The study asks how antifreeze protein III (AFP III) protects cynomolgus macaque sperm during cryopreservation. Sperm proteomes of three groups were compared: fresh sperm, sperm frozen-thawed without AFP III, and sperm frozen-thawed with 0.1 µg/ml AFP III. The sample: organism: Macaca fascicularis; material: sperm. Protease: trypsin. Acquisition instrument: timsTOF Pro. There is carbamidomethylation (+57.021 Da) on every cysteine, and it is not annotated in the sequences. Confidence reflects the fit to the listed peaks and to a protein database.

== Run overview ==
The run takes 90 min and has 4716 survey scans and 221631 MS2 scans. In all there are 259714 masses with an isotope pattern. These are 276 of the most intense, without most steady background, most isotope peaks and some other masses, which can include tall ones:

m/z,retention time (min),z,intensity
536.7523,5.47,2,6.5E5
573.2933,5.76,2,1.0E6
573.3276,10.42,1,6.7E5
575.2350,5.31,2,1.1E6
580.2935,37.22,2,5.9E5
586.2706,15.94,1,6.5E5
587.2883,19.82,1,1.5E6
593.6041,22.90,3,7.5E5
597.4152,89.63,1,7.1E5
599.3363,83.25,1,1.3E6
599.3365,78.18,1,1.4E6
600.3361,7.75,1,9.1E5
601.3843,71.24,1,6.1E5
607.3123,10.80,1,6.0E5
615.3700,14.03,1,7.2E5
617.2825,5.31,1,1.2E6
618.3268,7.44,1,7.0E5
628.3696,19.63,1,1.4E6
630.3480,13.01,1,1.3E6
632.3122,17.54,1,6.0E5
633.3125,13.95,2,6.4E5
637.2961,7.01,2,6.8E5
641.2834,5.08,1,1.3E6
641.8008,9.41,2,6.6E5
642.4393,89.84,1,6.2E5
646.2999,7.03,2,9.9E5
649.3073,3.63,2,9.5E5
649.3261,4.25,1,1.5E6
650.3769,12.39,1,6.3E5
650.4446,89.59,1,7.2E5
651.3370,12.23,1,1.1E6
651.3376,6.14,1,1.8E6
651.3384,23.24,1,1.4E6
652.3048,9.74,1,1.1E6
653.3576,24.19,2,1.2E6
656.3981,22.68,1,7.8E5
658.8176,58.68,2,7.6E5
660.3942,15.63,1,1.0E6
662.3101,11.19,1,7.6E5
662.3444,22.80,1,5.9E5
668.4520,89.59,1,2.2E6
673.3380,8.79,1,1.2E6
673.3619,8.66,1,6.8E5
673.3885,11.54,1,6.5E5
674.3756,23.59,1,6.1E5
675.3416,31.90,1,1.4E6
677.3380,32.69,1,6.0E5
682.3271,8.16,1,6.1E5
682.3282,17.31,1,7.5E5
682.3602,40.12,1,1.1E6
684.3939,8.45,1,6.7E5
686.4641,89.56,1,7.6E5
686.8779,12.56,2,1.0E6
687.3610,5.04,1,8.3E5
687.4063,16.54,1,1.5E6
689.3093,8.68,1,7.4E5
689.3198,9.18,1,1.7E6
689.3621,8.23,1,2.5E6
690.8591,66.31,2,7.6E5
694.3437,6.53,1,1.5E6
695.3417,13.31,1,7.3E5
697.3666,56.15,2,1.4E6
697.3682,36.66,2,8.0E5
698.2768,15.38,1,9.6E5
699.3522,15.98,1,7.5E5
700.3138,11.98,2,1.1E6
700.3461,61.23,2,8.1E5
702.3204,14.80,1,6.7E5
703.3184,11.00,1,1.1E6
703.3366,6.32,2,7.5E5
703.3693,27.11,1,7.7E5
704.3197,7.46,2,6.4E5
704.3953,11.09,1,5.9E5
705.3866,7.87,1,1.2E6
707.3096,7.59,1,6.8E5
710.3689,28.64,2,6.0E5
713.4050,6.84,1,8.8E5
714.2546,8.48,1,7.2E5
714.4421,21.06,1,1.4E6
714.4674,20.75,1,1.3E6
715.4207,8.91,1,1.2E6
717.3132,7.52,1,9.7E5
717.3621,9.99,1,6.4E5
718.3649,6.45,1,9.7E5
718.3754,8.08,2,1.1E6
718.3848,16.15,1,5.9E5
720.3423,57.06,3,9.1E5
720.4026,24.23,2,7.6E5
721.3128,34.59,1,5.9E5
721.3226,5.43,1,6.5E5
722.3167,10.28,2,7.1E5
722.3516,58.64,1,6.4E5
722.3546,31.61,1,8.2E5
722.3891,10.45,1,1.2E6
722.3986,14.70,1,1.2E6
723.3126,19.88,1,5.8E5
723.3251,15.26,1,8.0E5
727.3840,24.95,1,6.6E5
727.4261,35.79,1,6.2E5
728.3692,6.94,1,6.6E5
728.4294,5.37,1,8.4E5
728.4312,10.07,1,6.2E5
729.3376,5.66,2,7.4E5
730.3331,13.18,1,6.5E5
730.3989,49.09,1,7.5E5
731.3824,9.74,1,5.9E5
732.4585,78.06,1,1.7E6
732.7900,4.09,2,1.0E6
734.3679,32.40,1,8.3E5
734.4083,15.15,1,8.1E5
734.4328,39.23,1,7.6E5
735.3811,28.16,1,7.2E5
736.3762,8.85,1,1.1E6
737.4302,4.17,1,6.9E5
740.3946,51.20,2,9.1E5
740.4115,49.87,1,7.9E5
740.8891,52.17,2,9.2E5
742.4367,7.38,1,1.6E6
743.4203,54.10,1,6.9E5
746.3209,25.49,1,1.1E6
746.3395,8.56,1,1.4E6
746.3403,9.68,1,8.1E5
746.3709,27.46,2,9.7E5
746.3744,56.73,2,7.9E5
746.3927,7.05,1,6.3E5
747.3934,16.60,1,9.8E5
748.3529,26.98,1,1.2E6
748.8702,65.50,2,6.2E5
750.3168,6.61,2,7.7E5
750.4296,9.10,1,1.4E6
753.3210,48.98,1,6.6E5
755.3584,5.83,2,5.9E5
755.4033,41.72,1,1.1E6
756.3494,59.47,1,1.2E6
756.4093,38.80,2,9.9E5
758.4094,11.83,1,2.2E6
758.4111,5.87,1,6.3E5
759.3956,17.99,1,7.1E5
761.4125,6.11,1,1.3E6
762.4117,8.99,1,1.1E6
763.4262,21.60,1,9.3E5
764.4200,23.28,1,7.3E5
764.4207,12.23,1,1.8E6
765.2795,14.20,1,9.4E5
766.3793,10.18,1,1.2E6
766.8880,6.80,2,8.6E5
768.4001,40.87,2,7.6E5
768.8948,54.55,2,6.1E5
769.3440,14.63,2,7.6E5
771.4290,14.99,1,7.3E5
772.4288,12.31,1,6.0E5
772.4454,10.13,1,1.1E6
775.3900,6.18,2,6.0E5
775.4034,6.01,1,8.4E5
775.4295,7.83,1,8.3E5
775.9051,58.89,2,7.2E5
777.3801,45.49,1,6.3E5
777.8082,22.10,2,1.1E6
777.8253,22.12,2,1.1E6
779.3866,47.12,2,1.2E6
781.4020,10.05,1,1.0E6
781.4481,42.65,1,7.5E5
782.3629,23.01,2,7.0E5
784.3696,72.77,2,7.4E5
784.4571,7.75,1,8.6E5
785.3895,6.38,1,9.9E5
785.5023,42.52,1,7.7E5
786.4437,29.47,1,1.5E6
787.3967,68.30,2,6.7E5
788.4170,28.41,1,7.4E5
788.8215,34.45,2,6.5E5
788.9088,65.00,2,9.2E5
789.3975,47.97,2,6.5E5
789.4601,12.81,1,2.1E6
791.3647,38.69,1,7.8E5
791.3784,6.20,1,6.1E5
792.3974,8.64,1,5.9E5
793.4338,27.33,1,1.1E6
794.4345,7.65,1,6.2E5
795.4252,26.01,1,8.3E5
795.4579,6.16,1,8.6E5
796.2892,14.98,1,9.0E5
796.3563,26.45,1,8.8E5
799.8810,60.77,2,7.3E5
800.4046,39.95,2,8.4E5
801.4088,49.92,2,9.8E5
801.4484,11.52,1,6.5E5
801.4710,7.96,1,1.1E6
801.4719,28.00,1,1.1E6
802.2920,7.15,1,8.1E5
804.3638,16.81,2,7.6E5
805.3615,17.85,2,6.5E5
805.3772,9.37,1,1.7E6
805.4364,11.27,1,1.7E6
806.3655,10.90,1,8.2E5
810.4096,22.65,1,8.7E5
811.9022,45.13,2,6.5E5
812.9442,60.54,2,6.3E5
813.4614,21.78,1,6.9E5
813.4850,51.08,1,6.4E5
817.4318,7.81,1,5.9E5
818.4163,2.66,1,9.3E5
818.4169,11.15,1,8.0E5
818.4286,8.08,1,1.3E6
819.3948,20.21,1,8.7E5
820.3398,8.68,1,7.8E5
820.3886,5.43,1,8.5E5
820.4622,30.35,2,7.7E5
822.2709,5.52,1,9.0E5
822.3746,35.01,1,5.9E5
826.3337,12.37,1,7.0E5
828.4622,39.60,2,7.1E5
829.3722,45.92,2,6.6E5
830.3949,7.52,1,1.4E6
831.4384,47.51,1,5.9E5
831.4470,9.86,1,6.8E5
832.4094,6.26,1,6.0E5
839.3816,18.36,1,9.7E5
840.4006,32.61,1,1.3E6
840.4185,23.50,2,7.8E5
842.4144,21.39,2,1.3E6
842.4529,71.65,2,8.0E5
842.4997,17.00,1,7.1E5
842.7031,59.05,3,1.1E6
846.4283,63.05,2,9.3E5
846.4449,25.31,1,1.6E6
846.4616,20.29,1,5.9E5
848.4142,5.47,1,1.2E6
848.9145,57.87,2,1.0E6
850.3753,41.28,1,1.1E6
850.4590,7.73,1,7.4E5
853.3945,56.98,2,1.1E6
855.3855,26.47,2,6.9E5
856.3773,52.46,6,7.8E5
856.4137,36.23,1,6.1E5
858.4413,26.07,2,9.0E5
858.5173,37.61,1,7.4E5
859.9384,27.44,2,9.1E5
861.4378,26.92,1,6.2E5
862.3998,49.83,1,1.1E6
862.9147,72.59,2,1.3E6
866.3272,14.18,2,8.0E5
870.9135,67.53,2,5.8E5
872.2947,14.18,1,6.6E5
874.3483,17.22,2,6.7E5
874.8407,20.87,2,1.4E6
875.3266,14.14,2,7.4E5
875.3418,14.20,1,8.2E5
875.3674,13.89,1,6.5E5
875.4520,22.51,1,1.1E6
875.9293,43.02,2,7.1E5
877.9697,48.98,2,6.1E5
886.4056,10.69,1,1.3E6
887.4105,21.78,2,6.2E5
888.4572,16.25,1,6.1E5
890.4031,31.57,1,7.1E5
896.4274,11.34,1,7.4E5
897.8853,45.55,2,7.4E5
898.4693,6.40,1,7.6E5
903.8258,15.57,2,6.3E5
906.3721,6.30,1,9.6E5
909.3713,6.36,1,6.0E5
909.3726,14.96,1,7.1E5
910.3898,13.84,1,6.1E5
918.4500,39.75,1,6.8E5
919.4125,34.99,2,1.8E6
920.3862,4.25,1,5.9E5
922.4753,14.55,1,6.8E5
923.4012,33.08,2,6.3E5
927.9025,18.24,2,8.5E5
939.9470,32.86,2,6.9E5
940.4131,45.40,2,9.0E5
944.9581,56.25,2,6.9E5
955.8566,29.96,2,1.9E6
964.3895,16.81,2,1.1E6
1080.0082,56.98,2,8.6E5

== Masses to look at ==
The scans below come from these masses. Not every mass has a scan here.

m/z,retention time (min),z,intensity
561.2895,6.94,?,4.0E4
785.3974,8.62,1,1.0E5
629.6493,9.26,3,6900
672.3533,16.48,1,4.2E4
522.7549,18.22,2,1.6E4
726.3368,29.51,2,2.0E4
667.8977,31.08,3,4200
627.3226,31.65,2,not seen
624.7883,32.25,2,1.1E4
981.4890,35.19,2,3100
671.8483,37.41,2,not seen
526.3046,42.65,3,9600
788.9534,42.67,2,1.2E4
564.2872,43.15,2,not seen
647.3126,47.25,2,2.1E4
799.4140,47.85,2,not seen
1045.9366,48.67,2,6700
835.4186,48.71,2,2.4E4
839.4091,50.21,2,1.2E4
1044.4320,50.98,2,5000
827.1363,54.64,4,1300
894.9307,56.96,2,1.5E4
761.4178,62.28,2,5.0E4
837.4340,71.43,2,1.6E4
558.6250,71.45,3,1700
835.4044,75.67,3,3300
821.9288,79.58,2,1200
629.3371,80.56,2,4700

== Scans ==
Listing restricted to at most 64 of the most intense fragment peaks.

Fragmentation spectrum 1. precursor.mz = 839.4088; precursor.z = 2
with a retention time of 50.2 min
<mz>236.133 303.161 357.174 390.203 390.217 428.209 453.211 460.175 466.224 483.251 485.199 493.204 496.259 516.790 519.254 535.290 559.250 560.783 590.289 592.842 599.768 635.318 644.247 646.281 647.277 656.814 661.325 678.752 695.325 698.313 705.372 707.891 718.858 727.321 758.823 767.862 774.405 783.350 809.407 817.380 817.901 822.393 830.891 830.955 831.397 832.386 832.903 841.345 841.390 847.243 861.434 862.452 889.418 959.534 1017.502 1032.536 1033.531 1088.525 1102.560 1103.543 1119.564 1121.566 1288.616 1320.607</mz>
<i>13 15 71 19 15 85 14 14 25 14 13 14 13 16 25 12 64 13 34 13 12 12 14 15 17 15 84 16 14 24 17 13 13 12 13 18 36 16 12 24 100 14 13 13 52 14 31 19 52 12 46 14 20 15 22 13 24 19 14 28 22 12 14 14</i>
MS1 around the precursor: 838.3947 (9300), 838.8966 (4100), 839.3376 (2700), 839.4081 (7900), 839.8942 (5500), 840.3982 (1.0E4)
Fragment assignments:
m/z 390.217: y3
m/z 519.254: y4
m/z 590.289: y5
m/z 661.325: y6
m/z 774.405: y7
m/z 861.434: y8
m/z 1032.536: y9
m/z 1119.564: y10
m/z 357.174: b4
m/z 428.209: b5
m/z 559.250: b6
m/z 646.281: b7
m/z 817.380: b8
m/z 1017.502: b10
m/z 1088.525: b11
m/z 1288.616: b13
m/z 1102.560: y10-NH3
m/z 830.891: precursor-NH3²⁺
Possible sequences:
1. AGVEAMSK(carb)SLAAEWGK (90%)

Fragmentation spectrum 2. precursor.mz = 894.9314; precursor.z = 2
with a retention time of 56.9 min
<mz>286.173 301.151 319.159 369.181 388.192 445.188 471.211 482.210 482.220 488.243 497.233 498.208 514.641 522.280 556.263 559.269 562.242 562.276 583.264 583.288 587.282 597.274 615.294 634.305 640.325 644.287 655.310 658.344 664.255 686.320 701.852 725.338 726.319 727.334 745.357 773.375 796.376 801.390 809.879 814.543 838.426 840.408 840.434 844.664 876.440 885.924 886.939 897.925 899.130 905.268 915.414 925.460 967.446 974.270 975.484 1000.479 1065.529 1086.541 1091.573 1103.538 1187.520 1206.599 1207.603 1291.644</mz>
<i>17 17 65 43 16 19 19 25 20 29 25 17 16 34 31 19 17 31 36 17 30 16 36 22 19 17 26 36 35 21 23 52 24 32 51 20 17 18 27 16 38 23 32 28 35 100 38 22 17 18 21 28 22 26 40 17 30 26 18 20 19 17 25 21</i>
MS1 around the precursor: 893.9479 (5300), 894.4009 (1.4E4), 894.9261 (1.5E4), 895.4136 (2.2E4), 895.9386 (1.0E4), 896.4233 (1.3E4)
Fragment assignments:
m/z 319.159: y3
m/z 482.220: y4
m/z 583.264: y5
m/z 725.338: y7
m/z 838.426: y8
m/z 975.484: y9
m/z 488.243: y9²⁺
m/z 1103.538: y10
m/z 701.852: y13²⁺
m/z 745.357: y14²⁺
m/z 809.879: y15²⁺
m/z 615.294: b6
m/z 686.320: b7
m/z 1206.599: b12
m/z 301.151: y3-H2O
m/z 369.181: b4-H2O
m/z 498.208: b5-H2O
m/z 597.274: b6-H2O
m/z 796.376: b8-H2O
m/z 727.334: b14-NH3²⁺
m/z 885.924: precursor-H2O²⁺
m/z 445.188: int ESEV
m/z 1207.603: b12 M+1
Possible sequences:
1. GLESEVAQHLAATYGDK (99%)

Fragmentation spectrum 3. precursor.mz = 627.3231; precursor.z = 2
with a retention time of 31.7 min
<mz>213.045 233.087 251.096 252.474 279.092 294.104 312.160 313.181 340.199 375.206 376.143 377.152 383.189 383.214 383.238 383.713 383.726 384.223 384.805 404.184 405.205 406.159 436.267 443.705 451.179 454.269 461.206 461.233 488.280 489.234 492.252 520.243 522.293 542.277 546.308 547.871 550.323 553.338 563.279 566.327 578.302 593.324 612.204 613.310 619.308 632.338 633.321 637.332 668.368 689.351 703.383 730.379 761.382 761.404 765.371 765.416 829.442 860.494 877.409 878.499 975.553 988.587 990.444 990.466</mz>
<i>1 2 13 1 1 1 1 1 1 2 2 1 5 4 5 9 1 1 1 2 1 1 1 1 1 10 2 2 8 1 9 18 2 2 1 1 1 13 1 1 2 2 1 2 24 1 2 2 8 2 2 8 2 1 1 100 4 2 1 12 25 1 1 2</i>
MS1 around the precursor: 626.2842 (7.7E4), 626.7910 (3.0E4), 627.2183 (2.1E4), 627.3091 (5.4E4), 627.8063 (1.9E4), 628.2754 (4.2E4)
Fragment assignments:
m/z 383.238: y3
m/z 454.269: y4
m/z 553.338: y5
m/z 668.368: y6
m/z 765.416: y7
m/z 383.214: y7²⁺
m/z 878.499: y8
m/z 975.553: y9
m/z 488.280: y9²⁺
m/z 279.092: b2
m/z 376.143: b3
m/z 489.234: b4
m/z 860.494: y8-H2O
m/z 990.466: b9-H2O
m/z 251.096: a2
m/z 461.233: a4
m/z 383.189: int PDVA
m/z 520.243: int PDVAH
m/z 593.324: int PLPDVA
Possible sequences:
1. DYPLPDVAHVK (99%)

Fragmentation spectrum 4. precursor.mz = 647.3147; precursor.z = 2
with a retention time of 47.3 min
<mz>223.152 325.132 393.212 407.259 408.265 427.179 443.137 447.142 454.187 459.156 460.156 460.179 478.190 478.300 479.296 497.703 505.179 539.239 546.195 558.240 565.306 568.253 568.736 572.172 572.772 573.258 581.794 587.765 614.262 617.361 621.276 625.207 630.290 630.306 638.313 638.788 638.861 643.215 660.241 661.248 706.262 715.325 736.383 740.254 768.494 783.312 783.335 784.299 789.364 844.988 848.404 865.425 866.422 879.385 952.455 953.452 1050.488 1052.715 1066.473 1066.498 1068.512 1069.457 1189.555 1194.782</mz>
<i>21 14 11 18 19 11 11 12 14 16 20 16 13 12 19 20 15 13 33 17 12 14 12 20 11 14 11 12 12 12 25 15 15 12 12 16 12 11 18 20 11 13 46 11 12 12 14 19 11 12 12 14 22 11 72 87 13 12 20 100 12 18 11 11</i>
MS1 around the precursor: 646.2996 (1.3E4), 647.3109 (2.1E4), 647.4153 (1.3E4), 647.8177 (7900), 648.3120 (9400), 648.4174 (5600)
Fragment assignments:
m/z 407.259: y3
m/z 478.300: y4
m/z 736.383: y6
m/z 865.425: y7
m/z 952.455: y8
m/z 1066.498: y9
m/z 848.404: y7-NH3
m/z 638.313: precursor-H2O²⁺
m/z 953.452: y8 M+1
Possible sequences:
1. NLNSEEEALFK (99%)

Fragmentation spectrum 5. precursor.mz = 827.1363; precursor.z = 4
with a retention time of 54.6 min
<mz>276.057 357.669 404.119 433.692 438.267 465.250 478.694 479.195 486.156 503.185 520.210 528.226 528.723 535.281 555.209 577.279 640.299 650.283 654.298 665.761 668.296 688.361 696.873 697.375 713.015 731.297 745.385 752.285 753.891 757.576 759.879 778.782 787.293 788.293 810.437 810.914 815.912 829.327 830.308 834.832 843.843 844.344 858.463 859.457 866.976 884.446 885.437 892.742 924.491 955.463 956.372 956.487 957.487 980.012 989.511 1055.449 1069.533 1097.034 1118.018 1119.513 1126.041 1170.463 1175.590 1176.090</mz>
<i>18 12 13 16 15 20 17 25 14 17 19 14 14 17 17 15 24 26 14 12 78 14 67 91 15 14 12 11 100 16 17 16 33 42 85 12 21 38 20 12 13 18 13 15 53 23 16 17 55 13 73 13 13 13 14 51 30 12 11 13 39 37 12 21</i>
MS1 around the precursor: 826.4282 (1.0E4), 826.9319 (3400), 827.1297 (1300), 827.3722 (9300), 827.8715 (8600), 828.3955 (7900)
Fragment assignments:
m/z 577.279: y4
m/z 357.669: y5²⁺
m/z 884.446: y7
m/z 955.463: y8
m/z 696.873: y12²⁺
m/z 753.891: y13²⁺
m/z 810.437: y14²⁺
m/z 866.976: y15²⁺
m/z 924.491: y16²⁺
m/z 1126.041: y19²⁺
m/z 1175.590: y20²⁺
m/z 555.209: b5
m/z 668.296: b6
m/z 956.372: b8
m/z 478.694: b8²⁺
m/z 1055.449: b9
m/z 528.226: b9²⁺
m/z 1170.463: b10
m/z 665.761: b11²⁺
m/z 787.293: b13²⁺
m/z 843.843: b14²⁺
m/z 1119.513: b19²⁺
m/z 688.361: y12-NH3²⁺
m/z 745.385: y13-NH3²⁺
m/z 858.463: y15-NH3²⁺
m/z 980.012: y17-NH3²⁺
m/z 650.283: b6-H2O
m/z 778.782: b13-NH3²⁺
m/z 834.832: b14-H2O²⁺
m/z 640.299: a6
m/z 404.119: int DCQ
m/z 438.267: int LLNP
m/z 503.185: int CQVD
m/z 528.723: b9²⁺ M+1
m/z 697.375: y12²⁺ M+1
m/z 844.344: b14²⁺ M+1
m/z 1176.090: y20²⁺ M+1
Possible sequences:
1. SHSENLCQVDCQDLLNPNLLAGIHCAK(carb)R (80%)

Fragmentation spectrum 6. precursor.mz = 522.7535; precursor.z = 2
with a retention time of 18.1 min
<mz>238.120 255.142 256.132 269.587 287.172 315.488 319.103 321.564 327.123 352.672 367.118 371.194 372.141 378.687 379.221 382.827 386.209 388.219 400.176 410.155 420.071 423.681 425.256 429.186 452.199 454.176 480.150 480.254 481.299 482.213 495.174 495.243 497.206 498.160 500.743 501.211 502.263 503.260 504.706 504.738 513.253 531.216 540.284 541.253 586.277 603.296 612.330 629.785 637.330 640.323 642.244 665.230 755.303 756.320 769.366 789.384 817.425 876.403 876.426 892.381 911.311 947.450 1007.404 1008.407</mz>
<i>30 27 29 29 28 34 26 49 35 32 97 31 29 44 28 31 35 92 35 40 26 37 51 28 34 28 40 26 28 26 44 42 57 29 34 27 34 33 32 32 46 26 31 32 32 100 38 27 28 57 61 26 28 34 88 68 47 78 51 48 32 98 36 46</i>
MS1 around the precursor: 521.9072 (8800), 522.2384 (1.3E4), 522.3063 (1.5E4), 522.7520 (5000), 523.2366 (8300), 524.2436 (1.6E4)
Fragment assignments:
m/z 388.219: y4
m/z 502.263: y5
m/z 789.384: y7
m/z 876.426: y8
m/z 947.450: y9
m/z 256.132: b3
m/z 371.194: y4-NH3
m/z 586.277: y6-NH3
m/z 238.120: b3-H2O
Possible sequences:
1. PASWTNPSGK (99%)

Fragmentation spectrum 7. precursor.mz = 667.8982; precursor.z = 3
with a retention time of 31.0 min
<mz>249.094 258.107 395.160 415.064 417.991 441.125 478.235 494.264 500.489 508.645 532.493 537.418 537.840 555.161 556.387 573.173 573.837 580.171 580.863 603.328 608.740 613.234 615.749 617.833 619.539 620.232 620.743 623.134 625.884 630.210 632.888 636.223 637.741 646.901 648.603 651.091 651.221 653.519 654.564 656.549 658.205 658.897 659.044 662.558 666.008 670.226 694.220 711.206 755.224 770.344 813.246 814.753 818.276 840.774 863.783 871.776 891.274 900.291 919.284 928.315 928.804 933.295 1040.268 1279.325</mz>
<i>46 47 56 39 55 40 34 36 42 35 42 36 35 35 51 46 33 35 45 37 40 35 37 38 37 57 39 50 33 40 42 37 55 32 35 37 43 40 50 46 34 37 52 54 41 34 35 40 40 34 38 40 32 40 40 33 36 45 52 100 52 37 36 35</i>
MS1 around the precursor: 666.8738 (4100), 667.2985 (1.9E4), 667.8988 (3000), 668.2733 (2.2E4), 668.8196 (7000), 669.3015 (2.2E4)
Fragment assignments: no ion series assigned
Possible sequences: none found

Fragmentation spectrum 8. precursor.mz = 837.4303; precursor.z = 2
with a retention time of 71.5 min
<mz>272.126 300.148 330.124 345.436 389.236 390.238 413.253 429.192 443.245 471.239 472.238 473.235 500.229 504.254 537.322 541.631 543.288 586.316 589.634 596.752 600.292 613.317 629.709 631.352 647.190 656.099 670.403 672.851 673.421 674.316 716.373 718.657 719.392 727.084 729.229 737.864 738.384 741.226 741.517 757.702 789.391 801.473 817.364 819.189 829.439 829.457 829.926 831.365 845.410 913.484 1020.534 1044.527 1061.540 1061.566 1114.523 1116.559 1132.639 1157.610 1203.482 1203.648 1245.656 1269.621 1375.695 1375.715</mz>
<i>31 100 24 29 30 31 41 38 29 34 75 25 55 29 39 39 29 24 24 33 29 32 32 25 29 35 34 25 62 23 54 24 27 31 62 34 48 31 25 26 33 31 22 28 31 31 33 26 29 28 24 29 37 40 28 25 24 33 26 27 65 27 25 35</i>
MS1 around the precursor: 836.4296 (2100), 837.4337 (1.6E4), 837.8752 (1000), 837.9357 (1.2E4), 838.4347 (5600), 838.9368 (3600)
Fragment assignments:
m/z 389.236: y3
m/z 673.421: y5
m/z 801.473: y6
m/z 1061.566: y8
m/z 1245.656: y10
m/z 300.148: b3
m/z 429.192: b4
m/z 500.229: b5
m/z 613.317: b6
m/z 1114.523: b10
m/z 913.484: y7-NH3
m/z 1044.527: y8-NH3
m/z 1157.610: y9-NH3
m/z 472.238: a5
Possible sequences:
1. AEVEAIMEQLK(carb)ELK (85%)

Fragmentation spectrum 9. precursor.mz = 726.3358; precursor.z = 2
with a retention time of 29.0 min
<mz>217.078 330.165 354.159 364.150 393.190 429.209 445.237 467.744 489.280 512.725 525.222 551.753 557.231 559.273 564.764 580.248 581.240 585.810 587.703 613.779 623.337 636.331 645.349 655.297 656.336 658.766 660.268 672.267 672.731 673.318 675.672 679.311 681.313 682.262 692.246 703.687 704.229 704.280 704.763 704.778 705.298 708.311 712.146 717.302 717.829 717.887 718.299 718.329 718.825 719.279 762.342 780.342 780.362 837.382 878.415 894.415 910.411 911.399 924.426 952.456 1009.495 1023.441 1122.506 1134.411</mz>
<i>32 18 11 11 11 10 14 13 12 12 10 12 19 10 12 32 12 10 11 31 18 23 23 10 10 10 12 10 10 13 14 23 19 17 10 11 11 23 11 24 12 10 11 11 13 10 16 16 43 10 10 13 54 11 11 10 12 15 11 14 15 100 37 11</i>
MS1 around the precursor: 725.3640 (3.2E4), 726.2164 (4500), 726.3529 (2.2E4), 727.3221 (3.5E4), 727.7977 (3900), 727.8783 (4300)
Fragment assignments:
m/z 580.248: y5
m/z 679.311: y6
m/z 780.362: y7
m/z 1023.441: y9
m/z 1122.506: y10
m/z 217.078: b2
m/z 330.165: b3
m/z 762.342: y7-H2O
m/z 655.297: b6-NH3
m/z 717.829: precursor-NH3²⁺
m/z 718.329: precursor-NH3²⁺ M+1
Possible sequences:
1. SELVNETVSACSR (99%)

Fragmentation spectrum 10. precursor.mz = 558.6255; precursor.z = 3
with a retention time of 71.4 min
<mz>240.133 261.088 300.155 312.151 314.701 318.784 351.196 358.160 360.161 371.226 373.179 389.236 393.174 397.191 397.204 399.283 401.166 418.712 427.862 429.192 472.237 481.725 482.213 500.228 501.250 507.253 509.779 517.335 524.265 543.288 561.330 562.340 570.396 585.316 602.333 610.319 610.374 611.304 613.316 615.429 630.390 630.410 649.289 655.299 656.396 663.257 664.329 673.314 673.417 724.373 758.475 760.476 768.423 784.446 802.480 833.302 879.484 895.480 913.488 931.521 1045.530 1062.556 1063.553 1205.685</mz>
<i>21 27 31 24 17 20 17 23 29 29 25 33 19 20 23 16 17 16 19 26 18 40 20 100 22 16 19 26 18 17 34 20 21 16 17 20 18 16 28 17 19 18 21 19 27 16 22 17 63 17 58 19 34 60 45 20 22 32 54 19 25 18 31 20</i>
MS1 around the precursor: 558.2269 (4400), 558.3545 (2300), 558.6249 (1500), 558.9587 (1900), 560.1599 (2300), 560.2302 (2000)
The same neutral mass and time as scan 8, whose b3, b4, b5, b6, y3 and y5 recur. So this is probably the same peptide, though this scan can't settle it alone.
Fragment assignments: no ion series assigned
Possible sequences: unidentified

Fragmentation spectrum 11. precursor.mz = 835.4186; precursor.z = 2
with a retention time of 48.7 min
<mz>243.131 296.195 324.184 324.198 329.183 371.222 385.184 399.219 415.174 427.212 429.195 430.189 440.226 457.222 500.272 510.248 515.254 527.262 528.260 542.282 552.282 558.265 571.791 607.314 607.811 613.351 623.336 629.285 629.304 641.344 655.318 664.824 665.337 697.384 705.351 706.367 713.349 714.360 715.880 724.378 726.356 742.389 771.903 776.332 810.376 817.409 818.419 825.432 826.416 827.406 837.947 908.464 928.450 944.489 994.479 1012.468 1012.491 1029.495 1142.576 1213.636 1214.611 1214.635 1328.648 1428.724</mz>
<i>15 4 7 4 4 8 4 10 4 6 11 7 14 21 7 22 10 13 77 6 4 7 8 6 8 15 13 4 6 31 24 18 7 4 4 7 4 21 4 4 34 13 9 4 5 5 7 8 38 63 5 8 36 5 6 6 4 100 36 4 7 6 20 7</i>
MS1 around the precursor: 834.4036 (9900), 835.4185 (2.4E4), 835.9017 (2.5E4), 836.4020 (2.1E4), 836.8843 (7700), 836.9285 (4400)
Fragment assignments:
m/z 440.226: y3
m/z 527.262: y4
m/z 655.318: y5
m/z 726.356: y6
m/z 827.406: y7
m/z 928.450: y8
m/z 1029.495: y9
m/z 515.254: y9²⁺
m/z 1142.576: y10
m/z 571.791: y10²⁺
m/z 607.314: y11²⁺
m/z 1328.648: y12
m/z 664.824: y12²⁺
m/z 714.360: y13²⁺
m/z 243.131: b2
m/z 457.222: b4
m/z 528.260: b5
m/z 641.344: b6
m/z 742.389: b7
m/z 944.489: b9
m/z 810.376: y7-NH3
m/z 1012.468: y9-NH3
m/z 705.351: y13-H2O²⁺
m/z 324.184: b3-H2O
m/z 510.248: b5-H2O
m/z 623.336: b6-H2O
m/z 724.378: b7-H2O
m/z 825.432: b8-H2O
m/z 613.351: a6
m/z 826.416: precursor-H2O²⁺
m/z 399.219: int IVDA
m/z 607.811: y11²⁺ M+1
Possible sequences:
1. EIVDAITTTAQSHQR (99%)

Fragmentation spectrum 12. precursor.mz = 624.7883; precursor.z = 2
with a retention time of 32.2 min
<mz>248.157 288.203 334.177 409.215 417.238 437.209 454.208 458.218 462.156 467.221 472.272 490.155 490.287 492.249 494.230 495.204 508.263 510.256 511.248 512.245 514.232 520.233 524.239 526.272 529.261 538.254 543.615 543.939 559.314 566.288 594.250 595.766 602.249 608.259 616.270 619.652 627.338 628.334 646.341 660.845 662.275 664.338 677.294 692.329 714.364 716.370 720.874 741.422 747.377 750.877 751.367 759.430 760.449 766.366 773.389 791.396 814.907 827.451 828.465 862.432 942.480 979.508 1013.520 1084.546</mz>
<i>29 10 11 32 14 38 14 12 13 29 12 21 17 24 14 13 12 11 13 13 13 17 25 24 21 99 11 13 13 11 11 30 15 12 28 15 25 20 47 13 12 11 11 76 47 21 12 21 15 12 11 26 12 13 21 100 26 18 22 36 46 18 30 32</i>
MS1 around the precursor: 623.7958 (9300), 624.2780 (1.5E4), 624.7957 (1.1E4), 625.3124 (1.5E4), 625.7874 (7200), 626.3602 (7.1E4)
Fragment assignments:
m/z 288.203: y2
m/z 417.238: y3
m/z 559.314: y5
m/z 646.341: y6
m/z 759.430: y7
m/z 979.508: y9
m/z 490.155: b5
m/z 628.334: y6-H2O
m/z 741.422: y7-H2O
m/z 462.156: a5
m/z 616.270: precursor-NH3²⁺
Possible sequences:
1. DGN(-nh3)GYISAAELR (40%)

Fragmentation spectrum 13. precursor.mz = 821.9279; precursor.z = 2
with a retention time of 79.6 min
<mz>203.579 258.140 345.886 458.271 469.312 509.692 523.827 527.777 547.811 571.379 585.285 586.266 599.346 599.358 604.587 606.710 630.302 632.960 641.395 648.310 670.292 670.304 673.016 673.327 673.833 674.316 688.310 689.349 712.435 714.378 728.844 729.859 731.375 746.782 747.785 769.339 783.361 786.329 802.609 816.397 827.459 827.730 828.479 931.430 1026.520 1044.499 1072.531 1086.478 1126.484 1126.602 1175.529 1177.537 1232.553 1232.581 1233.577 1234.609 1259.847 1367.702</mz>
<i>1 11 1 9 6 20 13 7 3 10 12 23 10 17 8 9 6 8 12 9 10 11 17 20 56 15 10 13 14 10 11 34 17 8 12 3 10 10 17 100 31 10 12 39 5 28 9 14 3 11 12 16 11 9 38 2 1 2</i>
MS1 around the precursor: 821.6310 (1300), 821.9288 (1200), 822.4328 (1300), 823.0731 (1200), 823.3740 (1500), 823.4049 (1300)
Fragment assignments:
m/z 648.310: y5
m/z 816.397: y7
m/z 931.430: y8
m/z 1044.499: y9
m/z 1175.529: y10
m/z 1232.581: y11
m/z 673.327: y12²⁺
m/z 729.859: y13²⁺
m/z 599.358: b6
m/z 712.435: b7
m/z 827.459: b8
m/z 1367.702: b13
m/z 258.140: y2-H2O
m/z 630.302: y5-H2O
m/z 670.292: int PAEKDE
Possible sequences:
1. AILLGMLDPAEKDEK (99%)

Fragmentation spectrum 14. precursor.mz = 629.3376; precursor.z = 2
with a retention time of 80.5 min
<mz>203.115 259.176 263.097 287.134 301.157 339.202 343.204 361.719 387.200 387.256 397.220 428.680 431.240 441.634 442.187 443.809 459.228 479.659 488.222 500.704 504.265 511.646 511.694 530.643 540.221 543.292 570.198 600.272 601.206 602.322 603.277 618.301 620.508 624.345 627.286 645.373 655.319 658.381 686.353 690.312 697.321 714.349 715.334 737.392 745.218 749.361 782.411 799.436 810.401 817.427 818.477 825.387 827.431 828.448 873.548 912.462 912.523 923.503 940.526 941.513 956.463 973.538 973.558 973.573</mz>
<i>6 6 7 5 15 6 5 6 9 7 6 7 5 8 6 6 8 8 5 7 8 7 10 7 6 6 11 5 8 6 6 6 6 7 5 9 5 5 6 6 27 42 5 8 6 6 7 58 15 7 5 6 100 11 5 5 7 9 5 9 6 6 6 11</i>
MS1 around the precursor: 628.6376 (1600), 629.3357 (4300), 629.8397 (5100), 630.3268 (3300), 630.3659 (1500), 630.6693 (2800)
Fragment assignments:
m/z 658.381: y6
m/z 339.202: b3
m/z 543.292: b5
m/z 714.349: b7
m/z 827.431: b8
m/z 940.526: b9
m/z 697.321: b7-NH3
m/z 810.401: b8-NH3
m/z 923.503: b9-NH3
m/z 912.523: a9
Possible sequences:
1. IPQGFGNLLEGL (99%)

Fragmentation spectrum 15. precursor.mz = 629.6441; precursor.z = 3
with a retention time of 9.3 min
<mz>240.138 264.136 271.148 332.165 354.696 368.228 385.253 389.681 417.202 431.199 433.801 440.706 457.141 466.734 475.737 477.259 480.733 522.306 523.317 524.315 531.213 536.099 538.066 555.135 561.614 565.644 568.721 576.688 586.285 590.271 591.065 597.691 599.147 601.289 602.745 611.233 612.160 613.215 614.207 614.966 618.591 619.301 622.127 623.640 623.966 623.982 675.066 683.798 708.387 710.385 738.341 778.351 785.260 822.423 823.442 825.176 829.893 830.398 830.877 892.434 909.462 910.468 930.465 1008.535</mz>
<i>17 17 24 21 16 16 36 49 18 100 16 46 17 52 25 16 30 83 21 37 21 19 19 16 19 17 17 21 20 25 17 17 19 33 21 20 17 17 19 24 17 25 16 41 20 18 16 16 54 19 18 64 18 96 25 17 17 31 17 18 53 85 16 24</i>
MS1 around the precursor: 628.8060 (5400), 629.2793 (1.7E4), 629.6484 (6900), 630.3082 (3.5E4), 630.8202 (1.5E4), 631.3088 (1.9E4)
Fragment assignments:
m/z 385.253: y3
m/z 522.306: y4
m/z 708.387: y5
m/z 354.696: y5²⁺
m/z 822.423: y6
m/z 909.462: y7
m/z 1008.535: y8
m/z 271.148: b3
m/z 332.165: b7²⁺
m/z 778.351: b8
m/z 389.681: b8²⁺
m/z 590.271: b12²⁺
m/z 829.893: b15²⁺
m/z 368.228: y3-NH3
m/z 892.434: y7-NH3
m/z 431.199: b9-H2O²⁺
m/z 480.733: b10-H2O²⁺
m/z 623.640: precursor-H2O³⁺
m/z 623.966: precursor-NH3³⁺
m/z 830.398: b15²⁺ M+1
Possible sequences:
1. GGRPHGTDTVSNWHRPL (99%)

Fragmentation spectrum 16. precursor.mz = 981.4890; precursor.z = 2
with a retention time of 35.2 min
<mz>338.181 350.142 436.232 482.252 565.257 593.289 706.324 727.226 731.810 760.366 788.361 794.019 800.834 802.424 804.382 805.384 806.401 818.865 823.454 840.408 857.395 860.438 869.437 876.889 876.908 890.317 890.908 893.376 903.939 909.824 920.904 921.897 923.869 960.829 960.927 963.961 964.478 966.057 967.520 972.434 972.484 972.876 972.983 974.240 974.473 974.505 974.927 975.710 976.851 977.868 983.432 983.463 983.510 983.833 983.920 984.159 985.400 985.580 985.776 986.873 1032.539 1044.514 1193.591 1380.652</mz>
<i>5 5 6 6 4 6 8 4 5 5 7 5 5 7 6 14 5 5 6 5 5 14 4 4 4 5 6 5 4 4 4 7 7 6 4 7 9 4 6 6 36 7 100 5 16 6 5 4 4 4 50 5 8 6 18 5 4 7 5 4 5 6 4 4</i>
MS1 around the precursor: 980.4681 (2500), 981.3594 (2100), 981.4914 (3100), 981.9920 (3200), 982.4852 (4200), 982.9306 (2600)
Fragment assignments:
m/z 338.181: y2
m/z 1044.514: y9
m/z 860.438: y15²⁺
m/z 706.324: b6
m/z 805.384: b7
m/z 788.361: b7-NH3
m/z 804.382: b15-NH3²⁺
m/z 972.484: precursor-H2O²⁺
m/z 972.983: precursor-NH3²⁺
Possible sequences:
1. QNPQTHVIENLHAAAYR (40%)

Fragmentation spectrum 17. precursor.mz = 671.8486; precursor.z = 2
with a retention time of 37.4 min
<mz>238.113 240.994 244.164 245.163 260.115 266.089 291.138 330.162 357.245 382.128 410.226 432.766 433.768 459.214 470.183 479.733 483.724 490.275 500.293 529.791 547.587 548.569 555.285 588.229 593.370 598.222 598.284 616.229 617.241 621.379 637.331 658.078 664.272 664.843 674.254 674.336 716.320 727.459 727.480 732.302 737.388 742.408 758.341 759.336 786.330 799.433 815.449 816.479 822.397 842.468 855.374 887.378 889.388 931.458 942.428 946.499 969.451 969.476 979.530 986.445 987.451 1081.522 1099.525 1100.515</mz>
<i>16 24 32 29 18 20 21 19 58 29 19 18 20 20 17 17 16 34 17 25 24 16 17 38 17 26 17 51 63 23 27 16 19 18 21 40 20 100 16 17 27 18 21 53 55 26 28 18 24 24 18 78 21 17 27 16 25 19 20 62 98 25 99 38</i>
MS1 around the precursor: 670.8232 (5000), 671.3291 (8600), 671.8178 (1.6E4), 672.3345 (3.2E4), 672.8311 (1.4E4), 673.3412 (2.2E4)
Fragment assignments:
m/z 244.164: y2
m/z 357.245: y3
m/z 727.459: y7
m/z 432.766: y8²⁺
m/z 490.275: y9²⁺
m/z 616.229: b5
m/z 786.330: b7
m/z 887.378: b8
m/z 986.445: b9
m/z 1099.525: b10
m/z 598.222: b5-H2O
m/z 1081.522: b10-H2O
m/z 588.229: a5
m/z 758.341: a7
m/z 382.128: int EDH
Possible sequences:
1. AYEDHGITVLPK (99%)

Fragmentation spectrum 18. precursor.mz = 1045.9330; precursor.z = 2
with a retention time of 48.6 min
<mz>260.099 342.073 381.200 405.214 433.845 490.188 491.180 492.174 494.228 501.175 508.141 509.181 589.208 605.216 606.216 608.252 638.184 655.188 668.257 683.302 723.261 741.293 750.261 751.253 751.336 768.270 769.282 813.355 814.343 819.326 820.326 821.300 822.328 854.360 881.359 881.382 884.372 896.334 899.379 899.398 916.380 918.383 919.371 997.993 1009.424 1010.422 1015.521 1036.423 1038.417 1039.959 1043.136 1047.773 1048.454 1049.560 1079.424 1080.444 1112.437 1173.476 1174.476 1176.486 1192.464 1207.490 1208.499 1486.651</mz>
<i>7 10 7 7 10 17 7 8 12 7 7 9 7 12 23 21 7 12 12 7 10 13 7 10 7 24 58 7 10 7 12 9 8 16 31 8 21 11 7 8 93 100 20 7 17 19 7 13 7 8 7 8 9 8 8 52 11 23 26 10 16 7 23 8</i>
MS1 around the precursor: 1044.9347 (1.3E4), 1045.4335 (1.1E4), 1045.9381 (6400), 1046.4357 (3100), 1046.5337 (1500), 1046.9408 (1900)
Fragment assignments: no ion series assigned
Possible sequences: none found

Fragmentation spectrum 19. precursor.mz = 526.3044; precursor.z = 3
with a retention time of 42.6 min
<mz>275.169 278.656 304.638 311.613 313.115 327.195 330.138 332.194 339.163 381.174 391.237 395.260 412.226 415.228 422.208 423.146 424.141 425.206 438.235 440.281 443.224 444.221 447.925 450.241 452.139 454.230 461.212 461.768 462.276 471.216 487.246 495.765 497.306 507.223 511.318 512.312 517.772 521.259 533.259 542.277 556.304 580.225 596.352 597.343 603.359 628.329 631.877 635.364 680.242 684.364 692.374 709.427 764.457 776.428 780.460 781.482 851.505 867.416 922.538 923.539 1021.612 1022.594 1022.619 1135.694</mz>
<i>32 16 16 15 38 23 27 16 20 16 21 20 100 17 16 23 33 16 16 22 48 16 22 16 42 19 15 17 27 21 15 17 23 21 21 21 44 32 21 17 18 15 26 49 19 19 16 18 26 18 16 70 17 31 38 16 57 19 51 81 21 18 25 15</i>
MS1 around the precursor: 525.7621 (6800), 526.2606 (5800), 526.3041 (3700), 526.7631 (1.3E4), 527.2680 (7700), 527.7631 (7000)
Fragment assignments:
m/z 275.169: y2
m/z 412.226: y3
m/z 596.352: y5
m/z 709.427: y6
m/z 780.460: y7
m/z 851.505: y8
m/z 922.538: y9
m/z 461.768: y9²⁺
m/z 1021.612: y10
m/z 631.877: y12²⁺
m/z 443.224: b4
m/z 556.304: b5
m/z 425.206: b4-H2O
m/z 415.228: a4
m/z 330.138: int SNQ
m/z 450.241: int ALHQ
m/z 1022.619: y10 M+1
Possible sequences:
1. ISNQLVAAALALHQK (99%)

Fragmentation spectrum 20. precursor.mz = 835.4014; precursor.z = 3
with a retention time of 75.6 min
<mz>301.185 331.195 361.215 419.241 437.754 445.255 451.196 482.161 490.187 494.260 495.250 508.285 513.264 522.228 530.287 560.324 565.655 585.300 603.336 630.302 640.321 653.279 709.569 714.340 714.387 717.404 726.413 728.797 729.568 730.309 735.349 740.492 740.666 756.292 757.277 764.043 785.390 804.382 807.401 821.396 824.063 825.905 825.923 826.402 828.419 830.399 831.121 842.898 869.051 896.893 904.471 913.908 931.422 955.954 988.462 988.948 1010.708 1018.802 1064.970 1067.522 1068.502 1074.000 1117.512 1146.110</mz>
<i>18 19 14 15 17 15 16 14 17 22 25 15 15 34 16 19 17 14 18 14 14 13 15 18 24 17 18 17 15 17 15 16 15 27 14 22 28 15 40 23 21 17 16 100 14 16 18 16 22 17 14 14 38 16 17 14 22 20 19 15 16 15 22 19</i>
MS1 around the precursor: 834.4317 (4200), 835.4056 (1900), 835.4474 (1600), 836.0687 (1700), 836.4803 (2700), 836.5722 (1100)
Fragment assignments:
m/z 451.196: y3
m/z 522.228: y4
m/z 807.401: y7
m/z 931.422: y17²⁺
m/z 530.287: b5
m/z 735.349: b14²⁺
m/z 513.264: b5-NH3
Possible sequences:
1. TAVSK(carb)IASEMAHEAVELTAAEM(ox)R (30%)

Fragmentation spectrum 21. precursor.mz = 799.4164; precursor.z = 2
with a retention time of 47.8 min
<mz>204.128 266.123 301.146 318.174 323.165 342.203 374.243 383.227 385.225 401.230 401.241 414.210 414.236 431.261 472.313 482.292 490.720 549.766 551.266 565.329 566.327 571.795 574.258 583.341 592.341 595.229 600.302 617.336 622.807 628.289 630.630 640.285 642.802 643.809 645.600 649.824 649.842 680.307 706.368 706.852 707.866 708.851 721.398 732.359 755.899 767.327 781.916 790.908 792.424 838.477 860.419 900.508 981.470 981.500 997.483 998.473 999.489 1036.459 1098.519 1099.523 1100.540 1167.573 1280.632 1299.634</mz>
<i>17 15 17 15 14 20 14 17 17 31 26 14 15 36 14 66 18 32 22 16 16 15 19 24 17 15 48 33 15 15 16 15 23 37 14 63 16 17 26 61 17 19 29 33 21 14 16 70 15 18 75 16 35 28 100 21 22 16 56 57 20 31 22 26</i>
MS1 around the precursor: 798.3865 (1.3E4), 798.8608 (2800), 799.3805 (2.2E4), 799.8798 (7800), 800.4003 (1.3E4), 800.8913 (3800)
Fragment assignments:
m/z 318.174: y3
m/z 431.261: y4
m/z 617.336: y5
m/z 732.359: y6
m/z 860.419: y7
m/z 997.483: y8
m/z 1098.519: y9
m/z 549.766: y9²⁺
m/z 649.824: y11²⁺
m/z 706.368: y12²⁺
m/z 755.899: y13²⁺
m/z 401.241: b4
m/z 981.500: b9
m/z 1167.573: b10
m/z 301.146: y3-NH3
m/z 414.236: y4-NH3
m/z 600.302: y5-NH3
m/z 490.720: y8-NH3²⁺
m/z 1280.632: y11-H2O
m/z 383.227: b4-H2O
m/z 482.292: b5-H2O
m/z 583.341: b6-H2O
m/z 790.908: precursor-NH3²⁺
m/z 266.123: int HQ
m/z 414.210: int WLN
m/z 1099.523: y9 M+1
Possible sequences:
1. SVLTVTHQDWLNGK (99%)

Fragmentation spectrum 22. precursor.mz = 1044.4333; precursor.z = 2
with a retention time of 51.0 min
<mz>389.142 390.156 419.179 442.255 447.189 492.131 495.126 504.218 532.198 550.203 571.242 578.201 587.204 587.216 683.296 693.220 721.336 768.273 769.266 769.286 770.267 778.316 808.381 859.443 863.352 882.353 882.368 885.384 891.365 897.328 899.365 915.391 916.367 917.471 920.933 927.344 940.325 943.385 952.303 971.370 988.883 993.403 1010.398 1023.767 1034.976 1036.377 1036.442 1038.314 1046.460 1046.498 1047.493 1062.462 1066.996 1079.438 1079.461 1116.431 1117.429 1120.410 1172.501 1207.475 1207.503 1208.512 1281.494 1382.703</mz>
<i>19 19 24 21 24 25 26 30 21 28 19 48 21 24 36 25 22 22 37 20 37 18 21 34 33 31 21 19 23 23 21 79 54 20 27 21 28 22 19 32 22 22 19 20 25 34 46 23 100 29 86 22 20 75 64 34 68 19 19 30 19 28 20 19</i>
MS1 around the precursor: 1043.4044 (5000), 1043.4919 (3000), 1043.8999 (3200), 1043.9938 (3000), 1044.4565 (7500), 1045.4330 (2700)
Fragment assignments: no ion series assigned
Possible sequences: none found

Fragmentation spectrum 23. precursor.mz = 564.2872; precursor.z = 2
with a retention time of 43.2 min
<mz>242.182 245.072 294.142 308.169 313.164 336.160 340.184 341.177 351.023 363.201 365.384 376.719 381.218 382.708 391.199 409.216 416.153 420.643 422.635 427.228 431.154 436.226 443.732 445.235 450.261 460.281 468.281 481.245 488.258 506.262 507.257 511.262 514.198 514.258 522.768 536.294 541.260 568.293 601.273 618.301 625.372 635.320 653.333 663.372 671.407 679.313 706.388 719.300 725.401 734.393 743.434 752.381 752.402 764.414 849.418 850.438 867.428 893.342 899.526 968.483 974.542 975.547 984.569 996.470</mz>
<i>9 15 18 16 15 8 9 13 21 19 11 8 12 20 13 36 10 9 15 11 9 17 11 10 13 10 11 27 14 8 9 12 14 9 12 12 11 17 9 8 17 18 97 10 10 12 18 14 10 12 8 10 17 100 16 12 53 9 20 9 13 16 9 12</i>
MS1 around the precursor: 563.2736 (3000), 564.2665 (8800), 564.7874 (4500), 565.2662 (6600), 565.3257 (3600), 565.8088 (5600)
Fragment assignments:
m/z 308.169: b3
m/z 409.216: b4
m/z 506.262: b5
m/z 653.333: b6
m/z 752.402: b7
m/z 867.428: b8
m/z 996.470: b9
m/z 488.258: b5-H2O
m/z 635.320: b6-H2O
m/z 734.393: b7-H2O
m/z 849.418: b8-H2O
m/z 381.218: a4
Possible sequences:
1. LGHTPFVDEL (99%)

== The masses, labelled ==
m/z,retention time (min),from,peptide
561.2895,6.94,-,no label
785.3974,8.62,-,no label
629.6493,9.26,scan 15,GGRPHGTDTVSNWHRPL
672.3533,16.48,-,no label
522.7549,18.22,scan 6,PASWTNPSGK
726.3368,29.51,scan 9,SELVNETVSACSR
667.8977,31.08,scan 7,no label
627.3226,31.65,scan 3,DYPLPDVAHVK
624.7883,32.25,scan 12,DGN(-nh3)GYISAAELR (only a guess)
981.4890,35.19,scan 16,QNPQTHVIENLHAAAYR (only a guess)
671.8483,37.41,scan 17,AYEDHGITVLPK
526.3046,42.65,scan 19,ISNQLVAAALALHQK
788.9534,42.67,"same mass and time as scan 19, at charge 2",ISNQLVAAALALHQK
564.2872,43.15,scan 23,LGHTPFVDEL
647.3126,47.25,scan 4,NLNSEEEALFK
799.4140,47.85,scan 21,SVLTVTHQDWLNGK
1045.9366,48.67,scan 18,no label
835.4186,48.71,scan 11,EIVDAITTTAQSHQR
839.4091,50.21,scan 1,AGVEAMSK(carb)SLAAEWGK
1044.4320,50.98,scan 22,no label
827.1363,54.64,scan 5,SHSENLCQVDCQDLLNPNLLAGIHCAK(carb)R (uncertain)
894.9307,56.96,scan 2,GLESEVAQHLAATYGDK
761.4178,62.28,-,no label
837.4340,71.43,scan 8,AEVEAIMEQLK(carb)ELK
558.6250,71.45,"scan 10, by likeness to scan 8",AEVEAIMEQLK(carb)ELK
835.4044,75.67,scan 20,TAVSK(carb)IASEMAHEAVELTAAEM(ox)R (only a guess)
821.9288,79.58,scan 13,AILLGMLDPAEKDEK
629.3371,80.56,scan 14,IPQGFGNLLEGL